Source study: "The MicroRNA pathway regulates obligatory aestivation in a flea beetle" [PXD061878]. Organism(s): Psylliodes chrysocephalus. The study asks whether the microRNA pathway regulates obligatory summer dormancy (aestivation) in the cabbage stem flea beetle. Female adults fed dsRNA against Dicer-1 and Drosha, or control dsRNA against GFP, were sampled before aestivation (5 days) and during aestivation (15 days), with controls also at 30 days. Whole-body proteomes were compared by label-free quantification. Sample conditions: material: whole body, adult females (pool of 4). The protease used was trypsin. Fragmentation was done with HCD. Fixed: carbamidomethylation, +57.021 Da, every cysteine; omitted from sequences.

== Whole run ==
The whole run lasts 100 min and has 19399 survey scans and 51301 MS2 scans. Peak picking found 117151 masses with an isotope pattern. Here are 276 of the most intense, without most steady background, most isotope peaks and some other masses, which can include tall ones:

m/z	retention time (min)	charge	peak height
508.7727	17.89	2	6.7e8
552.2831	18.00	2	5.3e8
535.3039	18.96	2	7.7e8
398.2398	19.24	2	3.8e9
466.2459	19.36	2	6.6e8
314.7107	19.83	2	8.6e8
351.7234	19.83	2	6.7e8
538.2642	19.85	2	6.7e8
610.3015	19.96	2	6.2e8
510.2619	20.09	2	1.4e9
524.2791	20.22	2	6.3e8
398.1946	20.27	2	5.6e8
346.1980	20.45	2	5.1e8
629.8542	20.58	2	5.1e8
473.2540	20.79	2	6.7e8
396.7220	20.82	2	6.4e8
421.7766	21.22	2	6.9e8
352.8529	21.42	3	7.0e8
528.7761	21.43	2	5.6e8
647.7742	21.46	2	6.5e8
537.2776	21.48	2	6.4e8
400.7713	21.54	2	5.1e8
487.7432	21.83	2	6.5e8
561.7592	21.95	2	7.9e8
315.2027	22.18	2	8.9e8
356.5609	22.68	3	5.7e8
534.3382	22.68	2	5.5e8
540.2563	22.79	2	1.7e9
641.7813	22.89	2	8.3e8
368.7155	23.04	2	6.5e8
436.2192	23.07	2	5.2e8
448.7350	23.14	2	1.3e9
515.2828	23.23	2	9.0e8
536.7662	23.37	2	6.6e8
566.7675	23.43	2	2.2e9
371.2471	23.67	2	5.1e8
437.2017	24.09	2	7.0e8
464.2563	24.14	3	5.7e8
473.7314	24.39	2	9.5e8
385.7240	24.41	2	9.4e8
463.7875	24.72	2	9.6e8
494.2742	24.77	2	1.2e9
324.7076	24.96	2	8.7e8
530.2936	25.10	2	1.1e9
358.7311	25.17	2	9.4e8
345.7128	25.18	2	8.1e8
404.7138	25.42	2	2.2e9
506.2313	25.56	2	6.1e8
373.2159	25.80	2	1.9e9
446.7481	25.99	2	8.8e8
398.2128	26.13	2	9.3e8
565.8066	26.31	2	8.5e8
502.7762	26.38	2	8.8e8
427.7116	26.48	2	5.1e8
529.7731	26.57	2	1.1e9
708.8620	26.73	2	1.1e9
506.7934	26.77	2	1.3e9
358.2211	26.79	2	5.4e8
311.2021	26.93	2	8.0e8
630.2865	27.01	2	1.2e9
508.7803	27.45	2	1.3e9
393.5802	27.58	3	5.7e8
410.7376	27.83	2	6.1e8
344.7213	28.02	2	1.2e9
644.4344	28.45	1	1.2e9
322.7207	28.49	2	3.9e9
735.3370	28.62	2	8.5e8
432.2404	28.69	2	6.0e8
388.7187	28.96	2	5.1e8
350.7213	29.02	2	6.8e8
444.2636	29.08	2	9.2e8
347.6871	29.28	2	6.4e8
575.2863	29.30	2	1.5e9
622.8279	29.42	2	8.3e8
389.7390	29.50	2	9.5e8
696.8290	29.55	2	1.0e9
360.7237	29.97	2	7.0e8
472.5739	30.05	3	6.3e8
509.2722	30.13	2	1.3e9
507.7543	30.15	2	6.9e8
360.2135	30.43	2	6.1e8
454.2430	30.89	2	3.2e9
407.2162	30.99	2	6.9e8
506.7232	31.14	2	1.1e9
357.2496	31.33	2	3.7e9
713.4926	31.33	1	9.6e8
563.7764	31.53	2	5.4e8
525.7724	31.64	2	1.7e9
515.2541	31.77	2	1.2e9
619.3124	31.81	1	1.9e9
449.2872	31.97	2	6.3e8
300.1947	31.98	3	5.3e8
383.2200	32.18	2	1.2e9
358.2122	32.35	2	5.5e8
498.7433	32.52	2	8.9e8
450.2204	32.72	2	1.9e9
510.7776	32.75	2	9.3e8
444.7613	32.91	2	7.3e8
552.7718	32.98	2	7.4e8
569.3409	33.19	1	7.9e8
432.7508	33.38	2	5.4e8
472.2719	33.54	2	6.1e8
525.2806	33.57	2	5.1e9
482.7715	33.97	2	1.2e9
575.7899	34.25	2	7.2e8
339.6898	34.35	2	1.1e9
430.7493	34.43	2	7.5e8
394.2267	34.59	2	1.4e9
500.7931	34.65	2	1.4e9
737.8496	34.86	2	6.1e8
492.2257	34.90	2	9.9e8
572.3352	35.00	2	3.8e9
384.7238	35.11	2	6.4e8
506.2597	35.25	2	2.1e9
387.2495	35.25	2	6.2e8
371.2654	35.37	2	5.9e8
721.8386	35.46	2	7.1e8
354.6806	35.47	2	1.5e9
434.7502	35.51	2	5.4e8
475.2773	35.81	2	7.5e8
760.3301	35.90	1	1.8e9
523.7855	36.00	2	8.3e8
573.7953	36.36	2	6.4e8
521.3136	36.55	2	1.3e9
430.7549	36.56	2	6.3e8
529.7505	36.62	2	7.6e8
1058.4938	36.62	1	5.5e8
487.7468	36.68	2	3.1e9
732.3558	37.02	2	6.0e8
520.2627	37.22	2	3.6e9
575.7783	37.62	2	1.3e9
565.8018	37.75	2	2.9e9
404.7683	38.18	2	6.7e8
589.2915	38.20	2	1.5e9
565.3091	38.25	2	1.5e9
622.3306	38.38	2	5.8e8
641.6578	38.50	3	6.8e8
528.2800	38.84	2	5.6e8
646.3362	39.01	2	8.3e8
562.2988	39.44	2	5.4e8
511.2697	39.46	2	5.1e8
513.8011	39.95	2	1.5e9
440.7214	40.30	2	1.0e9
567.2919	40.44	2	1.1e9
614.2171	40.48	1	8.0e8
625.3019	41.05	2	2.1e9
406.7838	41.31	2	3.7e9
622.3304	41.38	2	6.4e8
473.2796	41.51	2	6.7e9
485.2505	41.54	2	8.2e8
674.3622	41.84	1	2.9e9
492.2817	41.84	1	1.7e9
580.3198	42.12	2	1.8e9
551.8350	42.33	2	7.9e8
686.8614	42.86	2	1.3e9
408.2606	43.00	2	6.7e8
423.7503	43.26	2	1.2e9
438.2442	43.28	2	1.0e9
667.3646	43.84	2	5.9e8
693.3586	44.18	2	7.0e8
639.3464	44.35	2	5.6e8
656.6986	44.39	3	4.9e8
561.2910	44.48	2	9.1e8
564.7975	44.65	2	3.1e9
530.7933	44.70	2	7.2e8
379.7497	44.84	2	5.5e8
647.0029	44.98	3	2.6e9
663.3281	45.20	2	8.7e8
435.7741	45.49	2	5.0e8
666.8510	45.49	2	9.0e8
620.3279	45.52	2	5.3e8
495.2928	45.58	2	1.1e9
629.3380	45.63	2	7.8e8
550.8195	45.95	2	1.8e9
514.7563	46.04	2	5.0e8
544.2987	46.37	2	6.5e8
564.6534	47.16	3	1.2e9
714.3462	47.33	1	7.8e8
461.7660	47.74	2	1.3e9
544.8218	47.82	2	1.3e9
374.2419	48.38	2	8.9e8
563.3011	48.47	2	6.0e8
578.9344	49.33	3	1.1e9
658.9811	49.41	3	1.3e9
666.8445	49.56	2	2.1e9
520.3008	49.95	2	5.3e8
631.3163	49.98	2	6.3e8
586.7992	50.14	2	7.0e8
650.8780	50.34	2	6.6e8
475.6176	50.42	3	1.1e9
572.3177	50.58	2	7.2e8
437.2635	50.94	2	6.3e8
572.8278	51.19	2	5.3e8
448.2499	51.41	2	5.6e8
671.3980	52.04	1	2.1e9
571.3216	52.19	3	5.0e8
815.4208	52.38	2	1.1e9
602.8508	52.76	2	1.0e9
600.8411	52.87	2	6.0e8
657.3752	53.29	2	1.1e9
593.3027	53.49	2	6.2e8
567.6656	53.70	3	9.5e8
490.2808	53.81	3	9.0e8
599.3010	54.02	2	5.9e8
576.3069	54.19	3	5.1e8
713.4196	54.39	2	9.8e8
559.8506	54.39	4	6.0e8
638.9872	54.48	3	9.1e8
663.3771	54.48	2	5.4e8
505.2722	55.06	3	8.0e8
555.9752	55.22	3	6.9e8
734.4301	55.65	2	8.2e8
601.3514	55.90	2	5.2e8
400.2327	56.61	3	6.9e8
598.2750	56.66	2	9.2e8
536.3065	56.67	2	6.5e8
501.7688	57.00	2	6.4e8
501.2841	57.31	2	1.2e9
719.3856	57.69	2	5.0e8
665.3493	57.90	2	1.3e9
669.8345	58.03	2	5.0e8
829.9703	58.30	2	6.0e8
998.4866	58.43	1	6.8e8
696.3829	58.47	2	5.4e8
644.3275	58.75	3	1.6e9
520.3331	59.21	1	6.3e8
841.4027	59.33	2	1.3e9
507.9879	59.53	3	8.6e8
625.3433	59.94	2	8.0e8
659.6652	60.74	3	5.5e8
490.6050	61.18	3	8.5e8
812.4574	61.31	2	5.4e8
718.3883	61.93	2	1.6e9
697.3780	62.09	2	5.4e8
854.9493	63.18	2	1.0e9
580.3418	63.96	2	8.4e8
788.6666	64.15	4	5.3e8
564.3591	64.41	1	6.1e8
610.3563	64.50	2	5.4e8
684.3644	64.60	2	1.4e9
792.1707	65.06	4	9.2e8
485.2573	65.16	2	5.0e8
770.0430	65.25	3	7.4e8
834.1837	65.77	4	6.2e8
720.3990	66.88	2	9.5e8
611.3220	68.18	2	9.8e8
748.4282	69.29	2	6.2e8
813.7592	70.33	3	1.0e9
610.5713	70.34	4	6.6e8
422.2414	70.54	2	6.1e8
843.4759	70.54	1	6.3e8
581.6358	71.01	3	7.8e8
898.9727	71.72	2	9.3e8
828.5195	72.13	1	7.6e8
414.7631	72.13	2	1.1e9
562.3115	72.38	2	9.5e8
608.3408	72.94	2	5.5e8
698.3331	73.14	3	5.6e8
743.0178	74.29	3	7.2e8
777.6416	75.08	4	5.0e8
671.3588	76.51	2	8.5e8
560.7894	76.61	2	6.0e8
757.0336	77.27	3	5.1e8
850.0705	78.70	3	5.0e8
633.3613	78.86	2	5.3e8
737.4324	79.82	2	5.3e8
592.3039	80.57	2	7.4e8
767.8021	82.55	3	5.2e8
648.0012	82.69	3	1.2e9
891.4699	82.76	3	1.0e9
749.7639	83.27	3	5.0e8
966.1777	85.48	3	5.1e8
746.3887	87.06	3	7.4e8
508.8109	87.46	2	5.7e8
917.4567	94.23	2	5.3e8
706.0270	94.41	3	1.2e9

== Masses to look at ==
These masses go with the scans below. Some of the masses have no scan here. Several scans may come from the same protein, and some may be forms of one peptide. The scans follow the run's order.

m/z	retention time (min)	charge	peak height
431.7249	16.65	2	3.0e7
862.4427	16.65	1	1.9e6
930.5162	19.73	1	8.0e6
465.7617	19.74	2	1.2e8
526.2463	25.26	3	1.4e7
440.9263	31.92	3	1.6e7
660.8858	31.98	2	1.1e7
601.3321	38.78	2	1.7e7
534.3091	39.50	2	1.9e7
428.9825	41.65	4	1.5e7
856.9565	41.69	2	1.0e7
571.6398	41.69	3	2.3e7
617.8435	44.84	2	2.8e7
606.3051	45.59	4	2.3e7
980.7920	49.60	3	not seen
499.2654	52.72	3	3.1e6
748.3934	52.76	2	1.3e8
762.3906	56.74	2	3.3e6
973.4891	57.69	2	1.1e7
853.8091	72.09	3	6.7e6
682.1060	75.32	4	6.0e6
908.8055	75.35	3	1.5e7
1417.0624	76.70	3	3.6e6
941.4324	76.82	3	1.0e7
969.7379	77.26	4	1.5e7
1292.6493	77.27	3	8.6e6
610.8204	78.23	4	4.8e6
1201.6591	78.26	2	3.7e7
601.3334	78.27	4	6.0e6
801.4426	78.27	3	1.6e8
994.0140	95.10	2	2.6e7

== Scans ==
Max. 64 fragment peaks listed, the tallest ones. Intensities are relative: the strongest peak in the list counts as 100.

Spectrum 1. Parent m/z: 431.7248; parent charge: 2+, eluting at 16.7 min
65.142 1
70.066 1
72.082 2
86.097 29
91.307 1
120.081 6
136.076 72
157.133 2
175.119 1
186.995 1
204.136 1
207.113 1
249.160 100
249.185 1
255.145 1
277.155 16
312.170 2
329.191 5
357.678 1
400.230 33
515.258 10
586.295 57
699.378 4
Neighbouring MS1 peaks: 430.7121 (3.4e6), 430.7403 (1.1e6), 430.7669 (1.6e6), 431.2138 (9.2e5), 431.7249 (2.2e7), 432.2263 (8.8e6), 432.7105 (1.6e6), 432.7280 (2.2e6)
Peaks accounted for: {"y1": 175.119, "y3": 329.191, "y4": 400.230, "y5": 515.258, "y6": 586.295, "y7": 699.378, "b2": 277.155, "y2-NH3": 255.145, "y3-NH3": 312.170, "a2": 249.160, "immonium P": 70.066, "immonium L/I": 86.097, "immonium Y": 136.076}
Peptide call: YIADAGPR
Reliability: confident
Protein: Fatty acid synthase (PSYICH_LOCUS15116, A0A9P0DBQ1)

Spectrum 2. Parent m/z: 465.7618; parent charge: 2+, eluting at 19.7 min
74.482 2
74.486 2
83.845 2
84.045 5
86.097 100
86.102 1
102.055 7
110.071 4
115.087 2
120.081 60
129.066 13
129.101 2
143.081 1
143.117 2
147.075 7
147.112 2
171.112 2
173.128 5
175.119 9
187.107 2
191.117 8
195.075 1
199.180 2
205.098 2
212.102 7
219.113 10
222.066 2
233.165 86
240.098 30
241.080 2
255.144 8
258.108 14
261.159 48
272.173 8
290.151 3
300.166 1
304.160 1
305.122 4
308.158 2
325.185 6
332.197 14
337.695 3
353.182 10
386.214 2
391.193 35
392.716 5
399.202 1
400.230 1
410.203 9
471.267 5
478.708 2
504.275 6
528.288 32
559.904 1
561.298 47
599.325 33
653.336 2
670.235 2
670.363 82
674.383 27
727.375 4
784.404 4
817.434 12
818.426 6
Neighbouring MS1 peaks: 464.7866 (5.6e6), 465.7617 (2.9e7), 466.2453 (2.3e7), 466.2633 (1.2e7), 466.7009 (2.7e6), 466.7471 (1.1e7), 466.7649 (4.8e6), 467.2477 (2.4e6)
Peaks accounted for: {"y1": 175.119, "y2": 272.173, "y3": 400.230, "y4": 471.267, "y5": 528.288, "y6": 599.325, "y6++": 300.166, "y7": 670.363, "y8": 817.434, "b2": 261.159, "b3": 332.197, "y2-NH3": 255.144, "y7-NH3": 653.336, "a2": 233.165, "int. AA-CO": 115.087, "int. AG": 129.066, "int. AA": 143.081, "int. FA-CO": 191.117, "int. FA": 219.113, "int. FAA": 290.151, "immonium Q-NH3": 84.045, "immonium L/I": 86.097, "immonium F": 120.081}
Peptide call: IFAAGAQPR
Reliability: confident
Protein: Fatty acid synthase (PSYICH_LOCUS15116, A0A9P0DBQ1)

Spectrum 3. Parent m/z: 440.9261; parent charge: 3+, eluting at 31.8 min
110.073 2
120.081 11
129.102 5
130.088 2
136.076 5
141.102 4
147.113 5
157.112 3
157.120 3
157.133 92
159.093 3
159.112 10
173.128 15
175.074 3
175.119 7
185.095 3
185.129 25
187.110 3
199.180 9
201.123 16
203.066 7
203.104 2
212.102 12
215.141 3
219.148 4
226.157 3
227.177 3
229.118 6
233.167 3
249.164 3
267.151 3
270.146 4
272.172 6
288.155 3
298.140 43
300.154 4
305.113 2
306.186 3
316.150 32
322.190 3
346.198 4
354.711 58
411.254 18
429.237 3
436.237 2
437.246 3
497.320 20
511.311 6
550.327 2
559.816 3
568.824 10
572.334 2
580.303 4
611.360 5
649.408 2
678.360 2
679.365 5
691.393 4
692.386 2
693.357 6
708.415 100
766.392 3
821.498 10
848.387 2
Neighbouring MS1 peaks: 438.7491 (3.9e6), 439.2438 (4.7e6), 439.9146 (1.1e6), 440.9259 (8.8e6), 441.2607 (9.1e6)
Peaks accounted for: {"y1": 175.119, "y2": 272.172, "y4": 497.320, "y4++": 249.164, "y5": 611.360, "y5++": 306.186, "y6": 708.415, "y6++": 354.711, "y7": 821.498, "y7++": 411.254, "y9++": 511.311, "y10++": 568.824, "b2": 185.129, "b3": 300.154, "y6-NH3": 691.393, "y6-NH3++": 346.198, "y10-H2O++": 559.816, "a2": 157.133, "int. SI-CO": 173.128, "int. II-CO": 199.180, "int. SI": 201.123, "int. DS": 203.066, "int. PN": 212.102, "int. PK": 226.157, "int. II": 227.177, "int. LD": 229.118, "int. LDS-H2O": 298.140, "int. LDS": 316.150, "int. LDSI": 429.237}
Peptide call: ALDSIIPNPKPR
Reliability: confident
Protein: Fatty acid synthase (PSYICH_LOCUS15116, A0A9P0DBQ1)

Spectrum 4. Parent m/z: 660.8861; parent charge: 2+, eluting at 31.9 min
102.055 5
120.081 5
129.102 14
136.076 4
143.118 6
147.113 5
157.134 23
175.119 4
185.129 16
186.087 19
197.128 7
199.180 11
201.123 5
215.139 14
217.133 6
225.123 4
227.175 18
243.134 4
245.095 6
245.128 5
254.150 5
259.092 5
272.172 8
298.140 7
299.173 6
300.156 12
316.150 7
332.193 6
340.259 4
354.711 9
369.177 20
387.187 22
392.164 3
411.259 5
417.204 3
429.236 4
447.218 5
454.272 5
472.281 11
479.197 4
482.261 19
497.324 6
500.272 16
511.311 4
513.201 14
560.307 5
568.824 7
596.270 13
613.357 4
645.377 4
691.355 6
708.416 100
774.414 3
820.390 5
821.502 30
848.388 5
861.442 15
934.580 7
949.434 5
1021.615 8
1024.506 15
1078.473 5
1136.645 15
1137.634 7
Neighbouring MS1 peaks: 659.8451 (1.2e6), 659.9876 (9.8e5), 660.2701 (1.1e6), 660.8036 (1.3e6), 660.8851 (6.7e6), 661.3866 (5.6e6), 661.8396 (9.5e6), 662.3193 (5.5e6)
The same neutral mass as scan 3, at another charge and at about the same time. Recurring here: scan 3's y1, y2, y4, y6, y6++, y7, y9++ and y10++.
Peaks accounted for: {"y1": 175.119, "y2": 272.172, "y4": 497.324, "y6": 708.416, "y6++": 354.711, "y7": 821.502, "y8": 934.580, "y9": 1021.615, "y9++": 511.311, "y10": 1136.645, "y10++": 568.824, "b2": 185.129, "b3": 300.156, "b4": 387.187, "b5": 500.272, "b6": 613.357, "y10-NH3++": 560.307, "b4-H2O": 369.177, "b5-H2O": 482.261, "a2": 157.134, "int. II-CO": 199.180, "int. SI": 201.123, "int. II": 227.175, "int. LDS-H2O": 298.140, "int. LDS": 316.150, "int. SIIP": 411.259, "int. LDSI": 429.236}
Peptide call: ALDSIIPNPKPR
Reliability: confident
Protein: Fatty acid synthase (PSYICH_LOCUS15116, A0A9P0DBQ1)
Apparently also in the isolation window: ANIYSELQQTR, charge 2, m/z 661.84; its peaks: b2 186.087, b3 299.173, y6 774.414, y7 861.442, y8 1024.506

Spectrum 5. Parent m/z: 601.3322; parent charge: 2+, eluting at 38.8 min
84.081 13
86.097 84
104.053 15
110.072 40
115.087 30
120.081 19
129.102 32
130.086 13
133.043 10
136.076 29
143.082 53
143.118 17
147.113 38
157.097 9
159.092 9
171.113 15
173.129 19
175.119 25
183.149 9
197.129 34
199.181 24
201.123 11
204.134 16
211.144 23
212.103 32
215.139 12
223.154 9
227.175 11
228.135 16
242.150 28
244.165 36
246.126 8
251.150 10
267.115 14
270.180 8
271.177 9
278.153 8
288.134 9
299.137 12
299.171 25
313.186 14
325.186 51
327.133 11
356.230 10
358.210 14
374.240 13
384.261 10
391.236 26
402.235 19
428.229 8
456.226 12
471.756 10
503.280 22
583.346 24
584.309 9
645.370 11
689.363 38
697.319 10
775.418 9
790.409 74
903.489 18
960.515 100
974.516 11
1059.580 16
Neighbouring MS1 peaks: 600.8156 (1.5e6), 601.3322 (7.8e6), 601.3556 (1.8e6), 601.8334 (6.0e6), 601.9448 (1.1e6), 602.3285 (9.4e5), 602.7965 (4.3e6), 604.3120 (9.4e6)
Peaks accounted for: {"y1": 147.113, "y3": 374.240, "y4": 503.280, "y5": 689.363, "y6": 790.409, "y7": 903.489, "y8": 960.515, "y9": 1059.580, "b2": 143.082, "b3": 242.150, "b4": 299.171, "y1-H2O": 129.102, "y1-NH3": 130.086, "y3-H2O": 356.230, "y8-H2O++": 471.756, "a2": 115.087, "a4": 271.177, "int. AV-CO": 143.118, "int. VG": 157.097, "int. AV": 171.113, "int. LT-H2O": 197.129, "int. LT": 215.139, "int. QV": 228.135, "int. VGL": 270.180, "int. TW": 288.134, "immonium K-NH3": 84.081, "immonium L/I": 86.097, "immonium W": 159.092}
Peptide call: AAVGLTWEQVK
Reliability: confident
Protein: Fatty acid synthase (PSYICH_LOCUS15116, A0A9P0DBQ1)

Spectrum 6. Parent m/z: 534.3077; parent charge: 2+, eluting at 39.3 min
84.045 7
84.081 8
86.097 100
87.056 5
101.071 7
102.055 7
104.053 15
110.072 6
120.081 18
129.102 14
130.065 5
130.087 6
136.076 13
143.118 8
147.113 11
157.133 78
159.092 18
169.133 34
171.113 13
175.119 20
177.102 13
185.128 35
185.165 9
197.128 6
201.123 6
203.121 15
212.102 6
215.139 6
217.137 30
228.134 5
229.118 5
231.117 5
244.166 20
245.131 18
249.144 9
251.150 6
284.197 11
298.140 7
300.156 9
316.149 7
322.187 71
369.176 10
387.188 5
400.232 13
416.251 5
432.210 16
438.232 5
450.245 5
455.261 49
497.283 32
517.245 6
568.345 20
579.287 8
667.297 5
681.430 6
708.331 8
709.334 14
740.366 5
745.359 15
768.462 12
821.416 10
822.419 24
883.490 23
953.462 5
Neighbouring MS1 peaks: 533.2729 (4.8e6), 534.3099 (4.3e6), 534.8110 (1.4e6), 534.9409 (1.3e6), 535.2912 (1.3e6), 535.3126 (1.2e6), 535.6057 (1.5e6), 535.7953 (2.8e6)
Against scan 3, the neutral mass is about 253.16 Da lighter. The peaks in common include scan 3's b2 and b3. Moved by the same mass: scan 3's y4 to 244.166 (y2 here), y6 to 455.261 (y4 here), y7 to 568.345 (y5 here).
Peaks accounted for: {"y1": 147.113, "y2": 244.166, "y4": 455.261, "y5": 568.345, "y6": 681.430, "y7": 768.462, "y8": 883.490, "b2": 185.128, "b3": 300.156, "b4": 387.188, "y1-H2O": 129.102, "y1-NH3": 130.087, "y4-NH3": 438.232, "b4-H2O": 369.176, "a2": 157.133, "int. LDS-H2O": 298.140, "int. LDS": 316.149, "immonium K-NH3": 84.081, "immonium L/I": 86.097, "immonium N": 87.056}
Peptide call: ALDSIIPNPK
Reliability: confident
Protein: Fatty acid synthase (PSYICH_LOCUS15116, A0A9P0DBQ1)

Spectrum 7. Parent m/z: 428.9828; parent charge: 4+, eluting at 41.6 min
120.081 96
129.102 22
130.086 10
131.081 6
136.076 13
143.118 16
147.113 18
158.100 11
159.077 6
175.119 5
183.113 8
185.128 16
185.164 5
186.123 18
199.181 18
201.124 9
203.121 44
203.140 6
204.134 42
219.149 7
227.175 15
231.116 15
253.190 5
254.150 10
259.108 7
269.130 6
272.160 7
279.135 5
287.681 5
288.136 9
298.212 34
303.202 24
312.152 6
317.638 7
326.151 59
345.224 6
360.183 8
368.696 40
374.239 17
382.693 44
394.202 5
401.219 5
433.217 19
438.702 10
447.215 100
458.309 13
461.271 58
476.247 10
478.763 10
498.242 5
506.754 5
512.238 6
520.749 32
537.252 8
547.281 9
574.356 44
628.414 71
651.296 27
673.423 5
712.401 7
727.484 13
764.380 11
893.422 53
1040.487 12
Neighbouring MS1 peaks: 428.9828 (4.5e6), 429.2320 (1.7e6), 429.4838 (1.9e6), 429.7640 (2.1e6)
Peaks accounted for: {"y1": 147.113, "y2": 204.134, "y3": 303.202, "y4": 374.239, "y5": 461.271, "y6": 574.356, "y6++": 287.681, "y7": 673.423, "b5": 537.252, "b5++": 269.130, "b6": 651.296, "b6++": 326.151, "b7": 764.380, "b7++": 382.693, "b8": 893.422, "b8++": 447.215, "b9": 1040.487, "b9++": 520.749, "y1-H2O": 129.102, "y1-NH3": 130.086, "y2-H2O": 186.123, "b6-NH3++": 317.638, "b8-NH3++": 438.702, "b9-NH3++": 512.238, "int. SA-CO": 131.081, "int. SA": 159.077, "int. LS-H2O": 183.113, "int. LS": 201.124, "int. LSA-H2O": 254.150, "int. LSA": 272.160, "immonium F": 120.081}
Peptide call: RGHADNLEFVLSAVGK
Reliability: confident
Protein: Fatty acid synthase (PSYICH_LOCUS15116, A0A9P0DBQ1)

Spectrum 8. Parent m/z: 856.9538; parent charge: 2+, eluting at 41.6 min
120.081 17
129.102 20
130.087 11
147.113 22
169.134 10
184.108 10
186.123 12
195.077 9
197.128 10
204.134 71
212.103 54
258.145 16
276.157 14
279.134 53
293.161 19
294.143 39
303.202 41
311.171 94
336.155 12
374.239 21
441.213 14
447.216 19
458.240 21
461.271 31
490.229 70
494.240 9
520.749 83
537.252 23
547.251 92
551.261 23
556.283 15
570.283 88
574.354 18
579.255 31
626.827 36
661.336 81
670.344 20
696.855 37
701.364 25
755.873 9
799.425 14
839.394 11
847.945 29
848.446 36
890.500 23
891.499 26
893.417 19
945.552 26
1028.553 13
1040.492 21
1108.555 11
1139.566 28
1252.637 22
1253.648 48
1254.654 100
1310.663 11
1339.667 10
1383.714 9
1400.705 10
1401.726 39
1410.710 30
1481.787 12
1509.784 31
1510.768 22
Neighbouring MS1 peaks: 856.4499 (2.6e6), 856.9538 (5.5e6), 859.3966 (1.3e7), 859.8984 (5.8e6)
Same neutral mass as scan 7, in a different charge state and at about the same time. Recurring here: that scan's b9, b9++, y1, y2, y3, y4, y5 and y6.
Peaks accounted for: {"y1": 147.113, "y2": 204.134, "y3": 303.202, "y4": 374.239, "y5": 461.271, "y6": 574.354, "b5": 537.252, "b8": 893.417, "b8++": 447.216, "b9": 1040.492, "b9++": 520.749, "b10": 1139.566, "b10++": 570.283, "b11": 1252.637, "b11++": 626.827, "b12": 1339.667, "b12++": 670.344, "b13": 1410.710, "b14": 1509.784, "y1-H2O": 129.102, "y1-NH3": 130.087, "y2-H2O": 186.123, "y14-H2O": 1481.787, "b12-H2O++": 661.336, "b13-H2O++": 696.855, "precursor-H2O++": 847.945, "precursor-NH3++": 848.446, "int. SAV": 258.145, "immonium F": 120.081}
Peptide call: RGHADNLEFVLSAVGK
Reliability: confident
Protein: Fatty acid synthase (PSYICH_LOCUS15116, A0A9P0DBQ1)

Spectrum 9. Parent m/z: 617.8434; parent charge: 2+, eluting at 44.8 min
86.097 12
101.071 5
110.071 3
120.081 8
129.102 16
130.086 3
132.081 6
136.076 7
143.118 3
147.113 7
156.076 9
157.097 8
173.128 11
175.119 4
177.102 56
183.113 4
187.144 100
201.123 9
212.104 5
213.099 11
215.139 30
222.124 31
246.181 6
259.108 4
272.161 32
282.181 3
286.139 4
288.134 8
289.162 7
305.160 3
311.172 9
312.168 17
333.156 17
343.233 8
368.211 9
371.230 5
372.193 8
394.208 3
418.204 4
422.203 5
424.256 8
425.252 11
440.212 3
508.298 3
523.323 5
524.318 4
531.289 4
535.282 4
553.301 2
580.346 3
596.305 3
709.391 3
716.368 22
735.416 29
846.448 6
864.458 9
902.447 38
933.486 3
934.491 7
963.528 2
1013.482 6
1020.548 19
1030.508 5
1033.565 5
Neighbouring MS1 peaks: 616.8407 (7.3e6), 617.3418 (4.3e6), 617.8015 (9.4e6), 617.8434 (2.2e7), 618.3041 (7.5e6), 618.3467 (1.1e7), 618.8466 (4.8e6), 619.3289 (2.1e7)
Peaks accounted for: {"y1": 156.076, "y2": 213.099, "y3": 312.168, "y4": 425.252, "y5": 524.318, "y7": 735.416, "y7++": 368.211, "y8": 864.458, "y9": 963.528, "y10": 1020.548, "b2": 215.139, "b3": 272.161, "b4": 371.230, "y6-NH3++": 311.172, "y8-H2O": 846.448, "a2": 187.144, "a4": 343.233, "int. GV-CO": 129.102, "int. GV": 157.097, "int. PN": 212.104, "int. GVE": 286.139, "int. PNVI": 424.256, "int. VEPN": 440.212, "int. PNVIV": 523.323, "int. PNVIVG": 580.346, "immonium L/I": 86.097, "immonium H": 110.071}
Peptide call: TLGVEPNVIVGH
Reliability: confident
Protein: Fatty acid synthase (PSYICH_LOCUS15116, A0A9P0DBQ1)

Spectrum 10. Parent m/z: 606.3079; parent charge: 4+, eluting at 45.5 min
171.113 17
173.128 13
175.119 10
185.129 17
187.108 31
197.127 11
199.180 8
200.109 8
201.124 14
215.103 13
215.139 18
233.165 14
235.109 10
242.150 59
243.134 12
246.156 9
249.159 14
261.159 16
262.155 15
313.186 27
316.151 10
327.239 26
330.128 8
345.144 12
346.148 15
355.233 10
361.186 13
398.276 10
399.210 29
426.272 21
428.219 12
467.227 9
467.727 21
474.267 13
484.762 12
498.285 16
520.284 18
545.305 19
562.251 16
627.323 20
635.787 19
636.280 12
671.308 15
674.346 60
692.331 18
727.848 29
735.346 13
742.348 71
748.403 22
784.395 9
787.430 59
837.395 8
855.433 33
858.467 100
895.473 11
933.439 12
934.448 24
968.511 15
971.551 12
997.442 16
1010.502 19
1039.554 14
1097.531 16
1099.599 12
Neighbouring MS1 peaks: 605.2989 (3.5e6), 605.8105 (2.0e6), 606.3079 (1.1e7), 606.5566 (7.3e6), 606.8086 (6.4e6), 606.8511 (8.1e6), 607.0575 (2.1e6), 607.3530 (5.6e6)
Peaks accounted for: {"y1": 175.119, "y2": 262.155, "y3": 399.210, "y3++": 200.109, "y4": 498.285, "y5": 627.323, "y6": 742.348, "y7": 855.433, "y7++": 428.219, "y8": 968.511, "y8++": 484.762, "y9": 1039.554, "y9++": 520.284, "b2": 243.134, "b9++": 562.251, "b10++": 635.787, "b11++": 692.331, "b12++": 727.848, "b13++": 784.395, "a2": 215.139}
Peptide call: IEQHKNDEEFLALIDEVHSR
Reliability: confident
Protein: Fatty acid synthase (PSYICH_LOCUS15116, A0A9P0DBQ1)
Apparently also in the isolation window: LGAIAIEAAVER, charge 2, m/z 606.85; its peaks: b2 171.113, b3 242.150, b4 355.233, b5 426.272, y4 474.267, y5 545.305, y6 674.346, y7 787.430, y8 858.467, y9 971.551

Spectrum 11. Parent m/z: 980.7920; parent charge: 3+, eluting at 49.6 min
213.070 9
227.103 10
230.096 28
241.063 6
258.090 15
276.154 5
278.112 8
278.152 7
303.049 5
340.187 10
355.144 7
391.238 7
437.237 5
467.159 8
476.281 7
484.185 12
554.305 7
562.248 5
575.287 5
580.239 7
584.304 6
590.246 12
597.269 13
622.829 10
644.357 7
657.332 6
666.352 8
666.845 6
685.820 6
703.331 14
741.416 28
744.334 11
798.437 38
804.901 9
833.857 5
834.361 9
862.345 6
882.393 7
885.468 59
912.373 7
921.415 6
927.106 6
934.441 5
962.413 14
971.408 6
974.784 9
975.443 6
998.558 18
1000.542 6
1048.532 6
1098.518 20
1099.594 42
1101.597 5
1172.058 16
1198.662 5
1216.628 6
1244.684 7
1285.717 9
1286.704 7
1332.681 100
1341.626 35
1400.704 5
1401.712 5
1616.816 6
Peaks accounted for: {"y2": 276.154, "y4": 476.281, "y6": 644.357, "y7": 741.416, "y8": 798.437, "y9": 885.468, "y10": 998.558, "y11": 1099.594, "y12": 1198.662, "y13": 1285.717, "y14": 1400.704, "y16": 1616.816, "y18++": 934.441, "y21++": 1098.518, "y22++": 1172.058, "y25++": 1341.626, "y26+++": 927.106, "b2": 258.090, "b3": 355.144, "b4": 484.185, "b5": 597.269, "b6": 744.334, "b17++": 971.408, "b15-H2O++": 862.345, "b16-NH3++": 912.373, "b17-H2O++": 962.413, "a2": 230.096, "precursor-NH3+++": 974.784, "int. PE": 227.103, "int. PEI": 340.187, "int. PPEI": 437.237, "int. PPEIF": 584.304, "y14 13C": 1401.712}
Peptide call: CPPEIFPACHNSEDSVTISGPPASIEK via the M+1 peak
Reliability: confident
Protein: Fatty acid synthase (PSYICH_LOCUS15116, A0A9P0DBQ1)

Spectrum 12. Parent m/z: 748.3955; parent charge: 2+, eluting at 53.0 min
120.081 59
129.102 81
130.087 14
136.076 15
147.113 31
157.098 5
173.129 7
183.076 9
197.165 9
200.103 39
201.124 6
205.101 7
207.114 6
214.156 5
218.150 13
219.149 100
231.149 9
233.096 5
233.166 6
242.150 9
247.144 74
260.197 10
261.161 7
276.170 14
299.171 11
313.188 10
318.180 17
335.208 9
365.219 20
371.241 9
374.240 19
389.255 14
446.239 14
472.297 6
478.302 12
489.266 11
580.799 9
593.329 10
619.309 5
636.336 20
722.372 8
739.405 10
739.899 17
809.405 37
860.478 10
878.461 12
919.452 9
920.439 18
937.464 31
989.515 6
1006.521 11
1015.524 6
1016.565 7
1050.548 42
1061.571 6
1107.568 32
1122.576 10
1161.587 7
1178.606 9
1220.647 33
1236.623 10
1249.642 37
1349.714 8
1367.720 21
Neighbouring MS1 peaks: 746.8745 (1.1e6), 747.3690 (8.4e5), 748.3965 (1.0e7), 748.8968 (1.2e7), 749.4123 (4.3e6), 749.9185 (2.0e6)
Peaks accounted for: {"y1": 147.113, "y2": 218.150, "y3": 365.219, "y4": 478.302, "y5": 593.329, "y6": 722.372, "y7": 809.405, "y8": 937.464, "y9": 1050.548, "y10": 1178.606, "y11": 1249.642, "b2": 247.144, "b3": 318.180, "b4": 446.239, "y1-H2O": 129.102, "y1-NH3": 130.087, "y2-NH3": 201.124, "y8-H2O": 919.452, "y8-NH3": 920.439, "y10-NH3": 1161.587, "y10-H2O++": 580.799, "a2": 219.149, "int. AQ": 200.103, "int. QL-CO": 214.156, "int. IF-CO": 233.166, "int. QL": 242.150, "int. IF": 261.161, "int. VAQ": 299.171, "int. AQL": 313.188, "immonium F": 120.081}
Peptide call: FVAQLQSEDIFAK
Reliability: confident
Protein: Fatty acid synthase (PSYICH_LOCUS15116, A0A9P0DBQ1)
Apparently also in the isolation window: KFLTQEIFDNLK, charge 2, m/z 748.41; its peaks: y2 260.197, b2 276.170, y3 374.240, b3 389.255, y4 489.266, y5 636.336, y7 878.461, y8 1006.521, y9 1107.568, b9 1122.576, y10 1220.647, b10 1236.623, b11 1349.714, y11 1367.720

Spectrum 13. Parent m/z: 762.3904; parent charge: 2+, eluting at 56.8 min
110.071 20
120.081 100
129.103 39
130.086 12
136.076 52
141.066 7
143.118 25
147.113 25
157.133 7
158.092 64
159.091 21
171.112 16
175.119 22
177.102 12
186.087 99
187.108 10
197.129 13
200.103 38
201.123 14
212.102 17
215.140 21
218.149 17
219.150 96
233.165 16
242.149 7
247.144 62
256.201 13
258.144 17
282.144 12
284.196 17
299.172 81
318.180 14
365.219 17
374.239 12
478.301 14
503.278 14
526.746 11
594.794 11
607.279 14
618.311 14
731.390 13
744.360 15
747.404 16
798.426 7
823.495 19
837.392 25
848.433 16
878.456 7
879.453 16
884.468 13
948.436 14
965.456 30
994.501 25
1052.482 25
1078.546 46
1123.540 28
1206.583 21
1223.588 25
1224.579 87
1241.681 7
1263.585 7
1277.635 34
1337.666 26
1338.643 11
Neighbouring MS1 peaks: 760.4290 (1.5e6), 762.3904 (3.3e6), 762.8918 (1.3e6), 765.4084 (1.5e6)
Compared with scan 12, the neutral mass is about 27.99 Da heavier. Shared peaks include scan 12's b2, b3, y1, y2, y3 and y4. Moved by the same mass: that scan's y7 to 837.392, y8 to 965.456, y9 to 1078.546, y10 to 1206.583, y11 to 1277.635.
Peaks accounted for: {"y1": 147.113, "y2": 218.149, "y3": 365.219, "y4": 478.301, "y7": 837.392, "y8": 965.456, "y9": 1078.546, "y10": 1206.583, "y11": 1277.635, "b2": 247.144, "b3": 318.180, "y1-H2O": 129.103, "y1-NH3": 130.086, "y2-NH3": 201.123, "y8-NH3": 948.436, "y10-H2O++": 594.794, "a2": 219.150, "int. VAQ": 299.172, "immonium F": 120.081}
Peptide call: FVAQLQS[Formyl]EDIFAK
Reliability: fairly confident
Protein: Fatty acid synthase (PSYICH_LOCUS15116, A0A9P0DBQ1)

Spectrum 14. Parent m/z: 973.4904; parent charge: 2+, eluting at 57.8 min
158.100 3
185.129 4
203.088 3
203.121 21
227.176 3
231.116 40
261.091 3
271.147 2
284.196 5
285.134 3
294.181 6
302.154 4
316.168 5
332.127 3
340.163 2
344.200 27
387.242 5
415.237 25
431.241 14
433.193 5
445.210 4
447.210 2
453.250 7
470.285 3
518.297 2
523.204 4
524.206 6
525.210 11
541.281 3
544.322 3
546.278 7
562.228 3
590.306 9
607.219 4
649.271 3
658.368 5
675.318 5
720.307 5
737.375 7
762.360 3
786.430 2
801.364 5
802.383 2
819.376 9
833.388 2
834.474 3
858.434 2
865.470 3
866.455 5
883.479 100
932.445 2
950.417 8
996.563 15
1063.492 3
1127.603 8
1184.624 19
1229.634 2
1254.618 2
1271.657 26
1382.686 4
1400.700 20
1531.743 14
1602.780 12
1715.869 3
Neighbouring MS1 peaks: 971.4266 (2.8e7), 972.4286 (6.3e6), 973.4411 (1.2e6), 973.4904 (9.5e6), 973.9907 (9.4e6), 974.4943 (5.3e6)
Peaks accounted for: {"y2": 294.181, "y3": 431.241, "y4": 544.322, "y5": 658.368, "y6": 786.430, "y7": 883.479, "y8": 996.563, "y9": 1127.603, "y10": 1184.624, "y11": 1271.657, "y12": 1400.700, "y13": 1531.743, "y14": 1602.780, "y15": 1715.869, "y15++": 858.434, "b2": 231.116, "b3": 344.200, "b4": 415.237, "b5": 546.278, "b6": 675.318, "b7": 762.360, "b8": 819.376, "b9": 950.417, "b10": 1063.492, "y7-NH3": 866.455, "y12-H2O": 1382.686, "b8-H2O": 801.364, "a2": 203.121, "a4": 387.242, "int. IA": 185.129, "int. ME": 261.091, "int. VIA": 284.196, "int. HF": 285.134, "int. GMI": 302.154, "int. IAM": 316.168, "int. AME": 332.127, "int. PQN": 340.163, "int. IAME": 445.210, "int. PQNLH": 590.306, "int. PQNLHF": 737.375}
Peptide call: MVIAMESGMIPQNLHFK
Reliability: confident
Protein: Fatty acid synthase (PSYICH_LOCUS15116, A0A9P0DBQ1)

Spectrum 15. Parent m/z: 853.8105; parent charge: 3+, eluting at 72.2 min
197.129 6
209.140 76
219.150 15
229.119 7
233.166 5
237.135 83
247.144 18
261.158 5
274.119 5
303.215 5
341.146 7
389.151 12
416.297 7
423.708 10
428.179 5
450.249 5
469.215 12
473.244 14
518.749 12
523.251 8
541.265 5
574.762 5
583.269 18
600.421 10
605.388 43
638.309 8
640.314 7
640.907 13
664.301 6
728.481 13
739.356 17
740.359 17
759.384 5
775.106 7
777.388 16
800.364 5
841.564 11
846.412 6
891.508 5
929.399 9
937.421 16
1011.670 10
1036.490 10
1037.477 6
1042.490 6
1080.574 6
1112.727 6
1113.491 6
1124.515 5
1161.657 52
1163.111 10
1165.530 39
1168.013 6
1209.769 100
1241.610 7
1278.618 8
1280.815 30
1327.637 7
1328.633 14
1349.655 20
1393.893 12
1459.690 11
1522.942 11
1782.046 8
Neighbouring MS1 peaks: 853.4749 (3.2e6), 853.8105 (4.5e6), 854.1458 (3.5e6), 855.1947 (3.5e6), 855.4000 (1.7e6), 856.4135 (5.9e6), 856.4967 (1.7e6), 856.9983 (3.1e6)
Peaks accounted for: {"y2": 303.215, "y3": 416.297, "y5": 600.421, "y6": 728.481, "y7": 841.564, "y9": 1011.670, "y10": 1112.727, "y11": 1209.769, "y11++": 605.388, "y12": 1280.815, "y12++": 640.907, "y13": 1393.893, "y14": 1522.942, "y16": 1782.046, "y21++": 1161.657, "b2": 237.135, "b6": 664.301, "b7": 777.388, "b8": 937.421, "b8++": 469.215, "b9": 1036.490, "b9++": 518.749, "b10": 1165.530, "b10++": 583.269, "b11": 1278.618, "b12": 1349.655, "b7-H2O": 759.384, "b10-NH3++": 574.762, "a2": 209.140, "int. VP": 197.129, "int. VE": 229.119, "int. PEN": 341.146, "int. CVE": 389.151, "int. PENS": 428.179, "int. PENSI": 541.265}
Peptide call: HVPENSICVEIAPTGLLQAILKR via the M+1 peak
Reliability: confident
Protein: Fatty acid synthase (PSYICH_LOCUS15116, A0A9P0DBQ1)

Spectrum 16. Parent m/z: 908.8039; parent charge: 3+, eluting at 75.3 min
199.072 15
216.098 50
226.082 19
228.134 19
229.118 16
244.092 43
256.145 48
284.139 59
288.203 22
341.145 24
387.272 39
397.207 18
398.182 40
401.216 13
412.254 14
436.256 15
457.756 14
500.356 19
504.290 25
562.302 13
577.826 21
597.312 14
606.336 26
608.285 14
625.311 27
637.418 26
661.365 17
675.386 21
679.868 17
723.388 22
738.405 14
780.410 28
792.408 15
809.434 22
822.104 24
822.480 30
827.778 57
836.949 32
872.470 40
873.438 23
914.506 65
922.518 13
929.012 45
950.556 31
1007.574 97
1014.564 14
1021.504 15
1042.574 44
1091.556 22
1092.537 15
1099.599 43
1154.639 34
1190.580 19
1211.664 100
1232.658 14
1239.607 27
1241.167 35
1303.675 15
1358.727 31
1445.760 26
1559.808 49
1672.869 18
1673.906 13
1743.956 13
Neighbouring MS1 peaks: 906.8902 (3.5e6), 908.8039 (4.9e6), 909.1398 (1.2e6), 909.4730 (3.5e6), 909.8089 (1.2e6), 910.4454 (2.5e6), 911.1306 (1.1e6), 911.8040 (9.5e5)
Peaks accounted for: {"y2": 288.203, "y3": 387.272, "y4": 500.356, "y5": 637.418, "y9": 950.556, "y10": 1007.574, "y10++": 504.290, "y11": 1154.639, "y11++": 577.826, "y12": 1211.664, "y12++": 606.336, "y13": 1358.727, "y13++": 679.868, "y14": 1445.760, "y14++": 723.388, "y15": 1559.808, "y15++": 780.410, "y16": 1672.869, "y16++": 836.949, "y17++": 872.470, "y18++": 929.012, "y21++": 1042.574, "y22++": 1099.599, "y24++": 1241.167, "y24+++": 827.778, "b2": 244.092, "b3": 341.145, "y24-NH3++": 1232.658, "b2-H2O": 226.082, "a2": 216.098, "int. IN": 228.134, "int. PW-CO": 256.145, "int. PW": 284.139, "int. PWN": 398.182, "int. LAIN": 412.254, "int. PWNGGI": 625.311}
Peptide call: NEPWNGGILAINSFGFGGANAHIVLR
Reliability: confident
Protein: Fatty acid synthase (PSYICH_LOCUS15116, A0A9P0DBQ1)

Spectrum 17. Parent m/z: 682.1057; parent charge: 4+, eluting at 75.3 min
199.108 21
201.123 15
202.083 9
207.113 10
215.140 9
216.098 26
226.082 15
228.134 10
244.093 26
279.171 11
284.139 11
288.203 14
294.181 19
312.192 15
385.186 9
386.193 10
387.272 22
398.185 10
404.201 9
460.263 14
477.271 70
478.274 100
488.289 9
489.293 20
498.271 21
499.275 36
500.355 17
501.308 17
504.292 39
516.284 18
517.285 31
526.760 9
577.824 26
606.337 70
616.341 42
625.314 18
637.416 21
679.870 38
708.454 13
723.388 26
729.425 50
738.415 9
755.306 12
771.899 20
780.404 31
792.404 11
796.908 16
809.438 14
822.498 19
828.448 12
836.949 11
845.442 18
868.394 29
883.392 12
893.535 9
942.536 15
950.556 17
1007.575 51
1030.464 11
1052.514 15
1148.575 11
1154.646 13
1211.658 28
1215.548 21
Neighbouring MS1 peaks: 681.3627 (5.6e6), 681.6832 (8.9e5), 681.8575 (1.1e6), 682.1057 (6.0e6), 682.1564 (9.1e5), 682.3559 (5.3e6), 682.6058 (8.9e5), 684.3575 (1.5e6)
Peaks accounted for: {"y2": 288.203, "y3": 387.272, "y4": 500.355, "y5": 637.416, "y6": 708.454, "y7": 822.498, "y8": 893.535, "y9": 950.556, "y10": 1007.575, "y10++": 504.292, "y11": 1154.646, "y11++": 577.824, "y12": 1211.658, "y12++": 606.337, "y13++": 679.870, "y14++": 723.388, "y15++": 780.404, "y16++": 836.949, "b2": 244.093, "b7": 755.306, "b8": 868.394, "b10": 1052.514, "y15-NH3++": 771.899, "y16-NH3++": 828.448, "b2-H2O": 226.082, "b11-NH3": 1148.575, "a2": 216.098, "int. NS": 202.083, "int. IN": 228.134, "int. PW": 284.139, "int. PWN": 398.185, "int. PWNGGI": 625.314}
Peptide call: NEPWNGGILAINSFGFGGANAHIVLR via the M+1 peak
Reliability: confident
Protein: Fatty acid synthase (PSYICH_LOCUS15116, A0A9P0DBQ1)

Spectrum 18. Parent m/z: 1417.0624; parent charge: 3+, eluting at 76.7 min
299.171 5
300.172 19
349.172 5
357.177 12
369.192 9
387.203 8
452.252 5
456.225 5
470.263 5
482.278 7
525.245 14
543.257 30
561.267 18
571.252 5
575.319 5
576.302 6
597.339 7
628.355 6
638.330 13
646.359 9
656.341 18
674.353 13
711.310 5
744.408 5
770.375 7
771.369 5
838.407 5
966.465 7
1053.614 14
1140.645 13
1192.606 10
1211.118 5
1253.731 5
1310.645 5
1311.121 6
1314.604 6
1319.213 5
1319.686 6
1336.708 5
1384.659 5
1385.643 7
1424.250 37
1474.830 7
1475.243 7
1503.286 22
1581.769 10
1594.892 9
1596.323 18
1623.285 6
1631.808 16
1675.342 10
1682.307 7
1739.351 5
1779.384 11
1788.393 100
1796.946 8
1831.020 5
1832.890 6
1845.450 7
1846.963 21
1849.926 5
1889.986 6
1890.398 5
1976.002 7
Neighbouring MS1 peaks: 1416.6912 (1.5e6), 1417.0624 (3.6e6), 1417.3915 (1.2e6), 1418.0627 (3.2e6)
Peaks accounted for: {"y5": 597.339, "y5++": 299.171, "y6": 744.408, "y9": 1053.614, "y10": 1140.645, "y11": 1253.731, "y14": 1594.892, "y16": 1831.020, "y24++": 1319.213, "y26++": 1424.250, "y28++": 1503.286, "y29++": 1596.323, "y31++": 1675.342, "y33++": 1788.393, "b2": 300.172, "b3": 387.203, "b5": 561.267, "b6": 674.353, "y8-NH3++": 470.263, "y22-NH3++": 1211.118, "y33-H2O++": 1779.384, "b3-H2O": 369.192, "b4-H2O": 456.225, "b5-H2O": 543.257, "b6-H2O": 656.341, "b13-H2O": 1384.659, "a6": 646.359, "int. PESAW": 571.252}
Peptide call: WISSSIPESAWGTPLAQQSSAAYHVNNLLSPVLFHEALK
Reliability: fairly confident
Protein: Fatty acid synthase (PSYICH_LOCUS15116, A0A9P0DBQ1)

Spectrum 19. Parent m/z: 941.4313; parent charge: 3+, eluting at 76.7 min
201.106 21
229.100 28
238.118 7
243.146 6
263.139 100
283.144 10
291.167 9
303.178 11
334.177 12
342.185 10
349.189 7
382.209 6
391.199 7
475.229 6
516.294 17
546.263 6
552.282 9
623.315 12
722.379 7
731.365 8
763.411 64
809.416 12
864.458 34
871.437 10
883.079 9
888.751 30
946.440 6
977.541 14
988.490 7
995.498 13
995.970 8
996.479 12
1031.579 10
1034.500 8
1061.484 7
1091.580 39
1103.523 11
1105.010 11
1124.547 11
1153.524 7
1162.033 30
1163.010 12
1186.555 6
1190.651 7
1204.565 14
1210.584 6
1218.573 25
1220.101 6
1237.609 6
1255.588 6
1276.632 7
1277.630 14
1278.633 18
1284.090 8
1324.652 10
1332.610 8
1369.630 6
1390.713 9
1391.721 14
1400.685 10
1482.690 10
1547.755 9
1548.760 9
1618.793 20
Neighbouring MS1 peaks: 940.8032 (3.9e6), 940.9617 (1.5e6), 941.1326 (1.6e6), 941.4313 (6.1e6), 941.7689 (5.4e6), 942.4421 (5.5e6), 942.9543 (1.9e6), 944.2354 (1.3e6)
Peaks accounted for: {"y3": 291.167, "y5": 552.282, "y6": 623.315, "y7": 722.379, "y8": 809.416, "y9": 995.498, "y10": 1124.547, "y11": 1237.609, "y12": 1324.652, "y13++": 731.365, "y16++": 946.440, "y17++": 995.970, "y18++": 1061.484, "y19++": 1105.010, "y20++": 1162.033, "y21++": 1218.573, "y22++": 1284.090, "y23++": 1332.610, "y23+++": 888.751, "y20-NH3++": 1153.524, "b3-H2O": 238.118, "int. PMI": 342.185, "y17++ 13C": 996.479}
Peptide call: GTPMINSMVEWDHSIEWSVANFSGK
Reliability: confident
Protein: Fatty acid synthase (PSYICH_LOCUS15116, A0A9P0DBQ1)

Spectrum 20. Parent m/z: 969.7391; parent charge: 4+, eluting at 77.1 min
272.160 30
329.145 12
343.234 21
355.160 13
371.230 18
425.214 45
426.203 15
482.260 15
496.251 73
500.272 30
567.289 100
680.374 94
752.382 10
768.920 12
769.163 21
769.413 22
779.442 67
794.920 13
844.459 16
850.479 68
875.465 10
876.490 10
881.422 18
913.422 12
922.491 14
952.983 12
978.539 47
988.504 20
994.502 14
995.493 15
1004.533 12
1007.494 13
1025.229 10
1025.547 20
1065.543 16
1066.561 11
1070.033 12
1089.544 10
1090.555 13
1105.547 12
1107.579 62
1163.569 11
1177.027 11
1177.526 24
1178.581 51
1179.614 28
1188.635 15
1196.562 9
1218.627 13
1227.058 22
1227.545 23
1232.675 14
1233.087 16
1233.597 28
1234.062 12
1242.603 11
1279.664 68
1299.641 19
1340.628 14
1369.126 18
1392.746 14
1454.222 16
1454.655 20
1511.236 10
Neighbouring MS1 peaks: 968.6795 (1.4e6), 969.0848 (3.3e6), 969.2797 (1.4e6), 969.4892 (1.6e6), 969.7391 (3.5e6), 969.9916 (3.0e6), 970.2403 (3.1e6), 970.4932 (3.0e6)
Peaks accounted for: {"y3": 425.214, "y4": 496.251, "y5": 567.289, "y6": 680.374, "y7": 779.442, "y8": 850.479, "y9": 978.539, "y10": 1107.579, "y12": 1279.664, "y13": 1392.746, "b3": 272.160, "b4": 371.230, "b5": 500.272, "b16++": 794.920, "b17++": 844.459, "b19++": 952.983, "b20++": 988.504, "b21++": 1070.033, "b22++": 1105.547, "y10-NH3": 1090.555, "b5-H2O": 482.260, "b25-H2O++": 1233.087, "a4": 343.234, "int. AEQ": 329.145, "b25-H2O++ 13C": 1233.597}
Peptide call: TLGVEPNVIVGHSVGEVGCAYADGTLTAEQAVLAAYSR via the M+1 peak
Reliability: confident
Protein: Fatty acid synthase (PSYICH_LOCUS15116, A0A9P0DBQ1)

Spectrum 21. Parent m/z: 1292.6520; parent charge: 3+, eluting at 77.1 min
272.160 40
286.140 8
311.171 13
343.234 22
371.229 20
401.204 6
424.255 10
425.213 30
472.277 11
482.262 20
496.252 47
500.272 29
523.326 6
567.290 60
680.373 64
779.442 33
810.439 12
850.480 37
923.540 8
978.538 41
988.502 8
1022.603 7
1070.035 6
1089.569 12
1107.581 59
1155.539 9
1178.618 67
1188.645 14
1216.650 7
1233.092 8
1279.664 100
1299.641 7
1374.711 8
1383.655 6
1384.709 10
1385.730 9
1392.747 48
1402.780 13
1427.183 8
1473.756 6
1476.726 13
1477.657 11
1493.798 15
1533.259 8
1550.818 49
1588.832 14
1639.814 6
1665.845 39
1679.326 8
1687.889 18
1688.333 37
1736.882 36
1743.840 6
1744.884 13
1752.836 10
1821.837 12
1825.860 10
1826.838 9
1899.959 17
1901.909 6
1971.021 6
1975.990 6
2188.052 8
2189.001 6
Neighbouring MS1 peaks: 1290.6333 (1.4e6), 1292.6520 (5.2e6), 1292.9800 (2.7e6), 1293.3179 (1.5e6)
Peaks accounted for: {"y3": 425.213, "y4": 496.252, "y5": 567.290, "y6": 680.373, "y7": 779.442, "y8": 850.480, "y9": 978.538, "y10": 1107.581, "y11": 1178.618, "y12": 1279.664, "y13": 1392.747, "y14": 1493.798, "y15": 1550.818, "y16": 1665.845, "y17": 1736.882, "y18": 1899.959, "y21": 2188.052, "y28++": 1427.183, "y29++": 1476.726, "y30++": 1533.259, "y32++": 1639.814, "y33++": 1688.333, "b3": 272.160, "b4": 371.229, "b5": 500.272, "b8": 810.439, "b14": 1402.780, "b16": 1588.832, "b17": 1687.889, "b20": 1975.990, "b20++": 988.502, "b21++": 1070.035, "y10-H2O": 1089.569, "y33-H2O++": 1679.326, "y34-H2O++": 1743.840, "b5-H2O": 482.262, "b14-NH3": 1385.730, "b25-H2O++": 1233.092, "a4": 343.234, "a5": 472.277, "int. GVE": 286.140, "int. PNV": 311.171, "int. PNVI": 424.255, "int. PNVIV": 523.326}
Peptide call: TLGVEPNVIVGHSVGEVGCAYADGTLTAEQAVLAAYSR via the M+1 peak
Reliability: confident
Protein: Fatty acid synthase (PSYICH_LOCUS15116, A0A9P0DBQ1)

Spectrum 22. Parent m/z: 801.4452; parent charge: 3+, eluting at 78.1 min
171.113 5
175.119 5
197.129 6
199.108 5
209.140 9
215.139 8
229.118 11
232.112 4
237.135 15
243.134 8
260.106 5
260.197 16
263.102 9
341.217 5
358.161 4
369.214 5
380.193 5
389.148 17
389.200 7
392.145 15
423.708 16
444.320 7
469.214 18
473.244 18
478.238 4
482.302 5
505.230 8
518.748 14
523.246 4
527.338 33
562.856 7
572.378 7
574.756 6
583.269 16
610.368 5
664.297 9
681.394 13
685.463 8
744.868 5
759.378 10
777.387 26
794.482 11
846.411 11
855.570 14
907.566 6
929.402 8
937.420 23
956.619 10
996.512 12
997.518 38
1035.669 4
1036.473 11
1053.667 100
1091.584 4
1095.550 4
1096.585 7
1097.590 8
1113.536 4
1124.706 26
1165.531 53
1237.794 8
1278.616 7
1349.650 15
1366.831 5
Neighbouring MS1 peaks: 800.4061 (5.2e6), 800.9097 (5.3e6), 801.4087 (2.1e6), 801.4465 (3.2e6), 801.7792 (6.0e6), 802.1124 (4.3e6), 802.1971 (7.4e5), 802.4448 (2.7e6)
Peaks accounted for: {"y2": 260.197, "y4": 444.320, "y5": 572.378, "y6": 685.463, "y8": 855.570, "y9": 956.619, "y10": 1053.667, "y10++": 527.338, "y11": 1124.706, "y11++": 562.856, "y12": 1237.794, "y13": 1366.831, "b2": 237.135, "b7": 777.387, "b7++": 389.200, "b8": 937.420, "b8++": 469.214, "b9++": 518.748, "b10": 1165.531, "b10++": 583.269, "b11": 1278.616, "b12": 1349.650, "b7-H2O": 759.378, "b7-H2O++": 380.193, "b10-NH3++": 574.756, "a2": 209.140, "int. GL": 171.113, "int. VP": 197.129, "int. PT": 199.108, "int. EI-CO": 215.139, "int. VE": 229.118, "int. CV-CO": 232.112, "int. EI": 243.134, "int. CV": 260.106, "int. PTGL": 369.214, "int. CVE": 389.148}
Peptide call: HVPENSICVEIAPTGLLQAILK
Reliability: confident
Protein: Fatty acid synthase (PSYICH_LOCUS15116, A0A9P0DBQ1)

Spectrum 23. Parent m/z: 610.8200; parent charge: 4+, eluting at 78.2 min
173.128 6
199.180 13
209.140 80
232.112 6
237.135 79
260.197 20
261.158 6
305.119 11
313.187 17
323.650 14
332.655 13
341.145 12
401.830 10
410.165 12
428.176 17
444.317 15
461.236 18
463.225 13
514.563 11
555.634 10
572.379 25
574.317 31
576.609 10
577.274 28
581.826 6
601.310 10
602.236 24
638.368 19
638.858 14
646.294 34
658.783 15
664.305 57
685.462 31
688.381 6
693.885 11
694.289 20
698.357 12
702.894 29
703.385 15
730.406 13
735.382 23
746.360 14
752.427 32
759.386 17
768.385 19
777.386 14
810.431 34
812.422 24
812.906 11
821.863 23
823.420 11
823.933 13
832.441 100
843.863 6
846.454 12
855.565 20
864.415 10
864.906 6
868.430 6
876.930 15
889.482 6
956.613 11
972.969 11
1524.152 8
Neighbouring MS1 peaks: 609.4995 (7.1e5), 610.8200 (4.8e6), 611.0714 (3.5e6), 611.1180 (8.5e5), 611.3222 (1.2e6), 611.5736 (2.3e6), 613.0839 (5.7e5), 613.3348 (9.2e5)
Against scan 22, this peptide measures about 37.94 Da heavier. The peaks in common include scan 22's b2, b7, y2, y4, y5, y6, y8 and y9. Moved by the same mass, divided by the ion's charge: scan 22's b10++ to 602.236.
Peaks accounted for: {"y2": 260.197, "y4": 444.317, "y5": 572.379, "y6": 685.462, "y8": 855.565, "y9": 956.613, "y13++": 702.894, "y14++": 752.427, "y15++": 832.441, "b2": 237.135, "b4": 463.225, "b5": 577.274, "b6": 664.305, "b6++": 332.655, "b7": 777.386, "b10++": 602.236, "b11++": 658.783, "b15++": 821.863, "y13-H2O++": 693.885, "y15-NH3++": 823.933, "b6-H2O": 646.294, "b6-H2O++": 323.650, "a2": 209.140, "int. LQA": 313.187, "int. PEN": 341.145, "int. PENS": 428.176}
Peptide call: HVPENSICVEIAPTGLLQAILK with a calcium ion in place of two protons (+37.947 Da); the site is not settled
Reliability: fairly confident
Protein: Fatty acid synthase (PSYICH_LOCUS15116, A0A9P0DBQ1)

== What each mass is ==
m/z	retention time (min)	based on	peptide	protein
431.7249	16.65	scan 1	YIADAGPR	Fatty acid synthase (A0A9P0DBQ1)
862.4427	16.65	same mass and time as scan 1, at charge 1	YIADAGPR	Fatty acid synthase (A0A9P0DBQ1)
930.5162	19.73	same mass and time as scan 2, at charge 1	IFAAGAQPR	Fatty acid synthase (A0A9P0DBQ1)
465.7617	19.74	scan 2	IFAAGAQPR	Fatty acid synthase (A0A9P0DBQ1)
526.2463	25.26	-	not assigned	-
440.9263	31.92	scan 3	ALDSIIPNPKPR	Fatty acid synthase (A0A9P0DBQ1)
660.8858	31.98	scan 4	ALDSIIPNPKPR	Fatty acid synthase (A0A9P0DBQ1)
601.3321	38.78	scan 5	AAVGLTWEQVK	Fatty acid synthase (A0A9P0DBQ1)
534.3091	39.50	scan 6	ALDSIIPNPK	Fatty acid synthase (A0A9P0DBQ1)
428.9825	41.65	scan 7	RGHADNLEFVLSAVGK	Fatty acid synthase (A0A9P0DBQ1)
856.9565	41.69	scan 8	RGHADNLEFVLSAVGK	Fatty acid synthase (A0A9P0DBQ1)
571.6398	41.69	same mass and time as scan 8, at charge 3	RGHADNLEFVLSAVGK	Fatty acid synthase (A0A9P0DBQ1)
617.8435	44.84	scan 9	TLGVEPNVIVGH	Fatty acid synthase (A0A9P0DBQ1)
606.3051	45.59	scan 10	IEQHKNDEEFLALIDEVHSR	Fatty acid synthase (A0A9P0DBQ1)
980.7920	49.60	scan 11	CPPEIFPACHNSEDSVTISGPPASIEK via the M+1 peak	Fatty acid synthase (A0A9P0DBQ1)
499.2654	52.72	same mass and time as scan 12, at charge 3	FVAQLQSEDIFAK	Fatty acid synthase (A0A9P0DBQ1)
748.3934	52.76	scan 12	FVAQLQSEDIFAK	Fatty acid synthase (A0A9P0DBQ1)
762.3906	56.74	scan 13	FVAQLQS[Formyl]EDIFAK	Fatty acid synthase (A0A9P0DBQ1)
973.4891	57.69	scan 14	MVIAMESGMIPQNLHFK	Fatty acid synthase (A0A9P0DBQ1)
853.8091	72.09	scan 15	HVPENSICVEIAPTGLLQAILKR via the M+1 peak	Fatty acid synthase (A0A9P0DBQ1)
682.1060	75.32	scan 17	NEPWNGGILAINSFGFGGANAHIVLR via the M+1 peak	Fatty acid synthase (A0A9P0DBQ1)
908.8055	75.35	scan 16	NEPWNGGILAINSFGFGGANAHIVLR	Fatty acid synthase (A0A9P0DBQ1)
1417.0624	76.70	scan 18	WISSSIPESAWGTPLAQQSSAAYHVNNLLSPVLFHEALK	Fatty acid synthase (A0A9P0DBQ1)
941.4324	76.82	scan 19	GTPMINSMVEWDHSIEWSVANFSGK	Fatty acid synthase (A0A9P0DBQ1)
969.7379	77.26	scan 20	TLGVEPNVIVGHSVGEVGCAYADGTLTAEQAVLAAYSR via the M+1 peak	Fatty acid synthase (A0A9P0DBQ1)
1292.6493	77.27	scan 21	TLGVEPNVIVGHSVGEVGCAYADGTLTAEQAVLAAYSR via the M+1 peak	Fatty acid synthase (A0A9P0DBQ1)
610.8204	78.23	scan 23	HVPENSICVEIAPTGLLQAILK and a calcium ion in place of two protons (+37.947 Da), position not fixed by the fragments	Fatty acid synthase (A0A9P0DBQ1)
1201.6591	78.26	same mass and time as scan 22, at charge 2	HVPENSICVEIAPTGLLQAILK	Fatty acid synthase (A0A9P0DBQ1)
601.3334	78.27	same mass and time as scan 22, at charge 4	HVPENSICVEIAPTGLLQAILK	Fatty acid synthase (A0A9P0DBQ1)
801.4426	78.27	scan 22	HVPENSICVEIAPTGLLQAILK	Fatty acid synthase (A0A9P0DBQ1)
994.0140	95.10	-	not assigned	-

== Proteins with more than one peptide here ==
- Scans 1, 2, 3, 4, 5, 6, 7, 8, 9, 10, 11, 12, 13, 14, 15, 16, 17, 18, 19, 20, 21, 22 and 23: 17 peptides of Fatty acid synthase (PSYICH_LOCUS15116, A0A9P0DBQ1). These scans cover residues 360-376, 396-421, 456-475, 583-620, 635-645, 648-687, 700-707, 711-722, 726-787, 801-825 and 840-864 of its 2380 residues.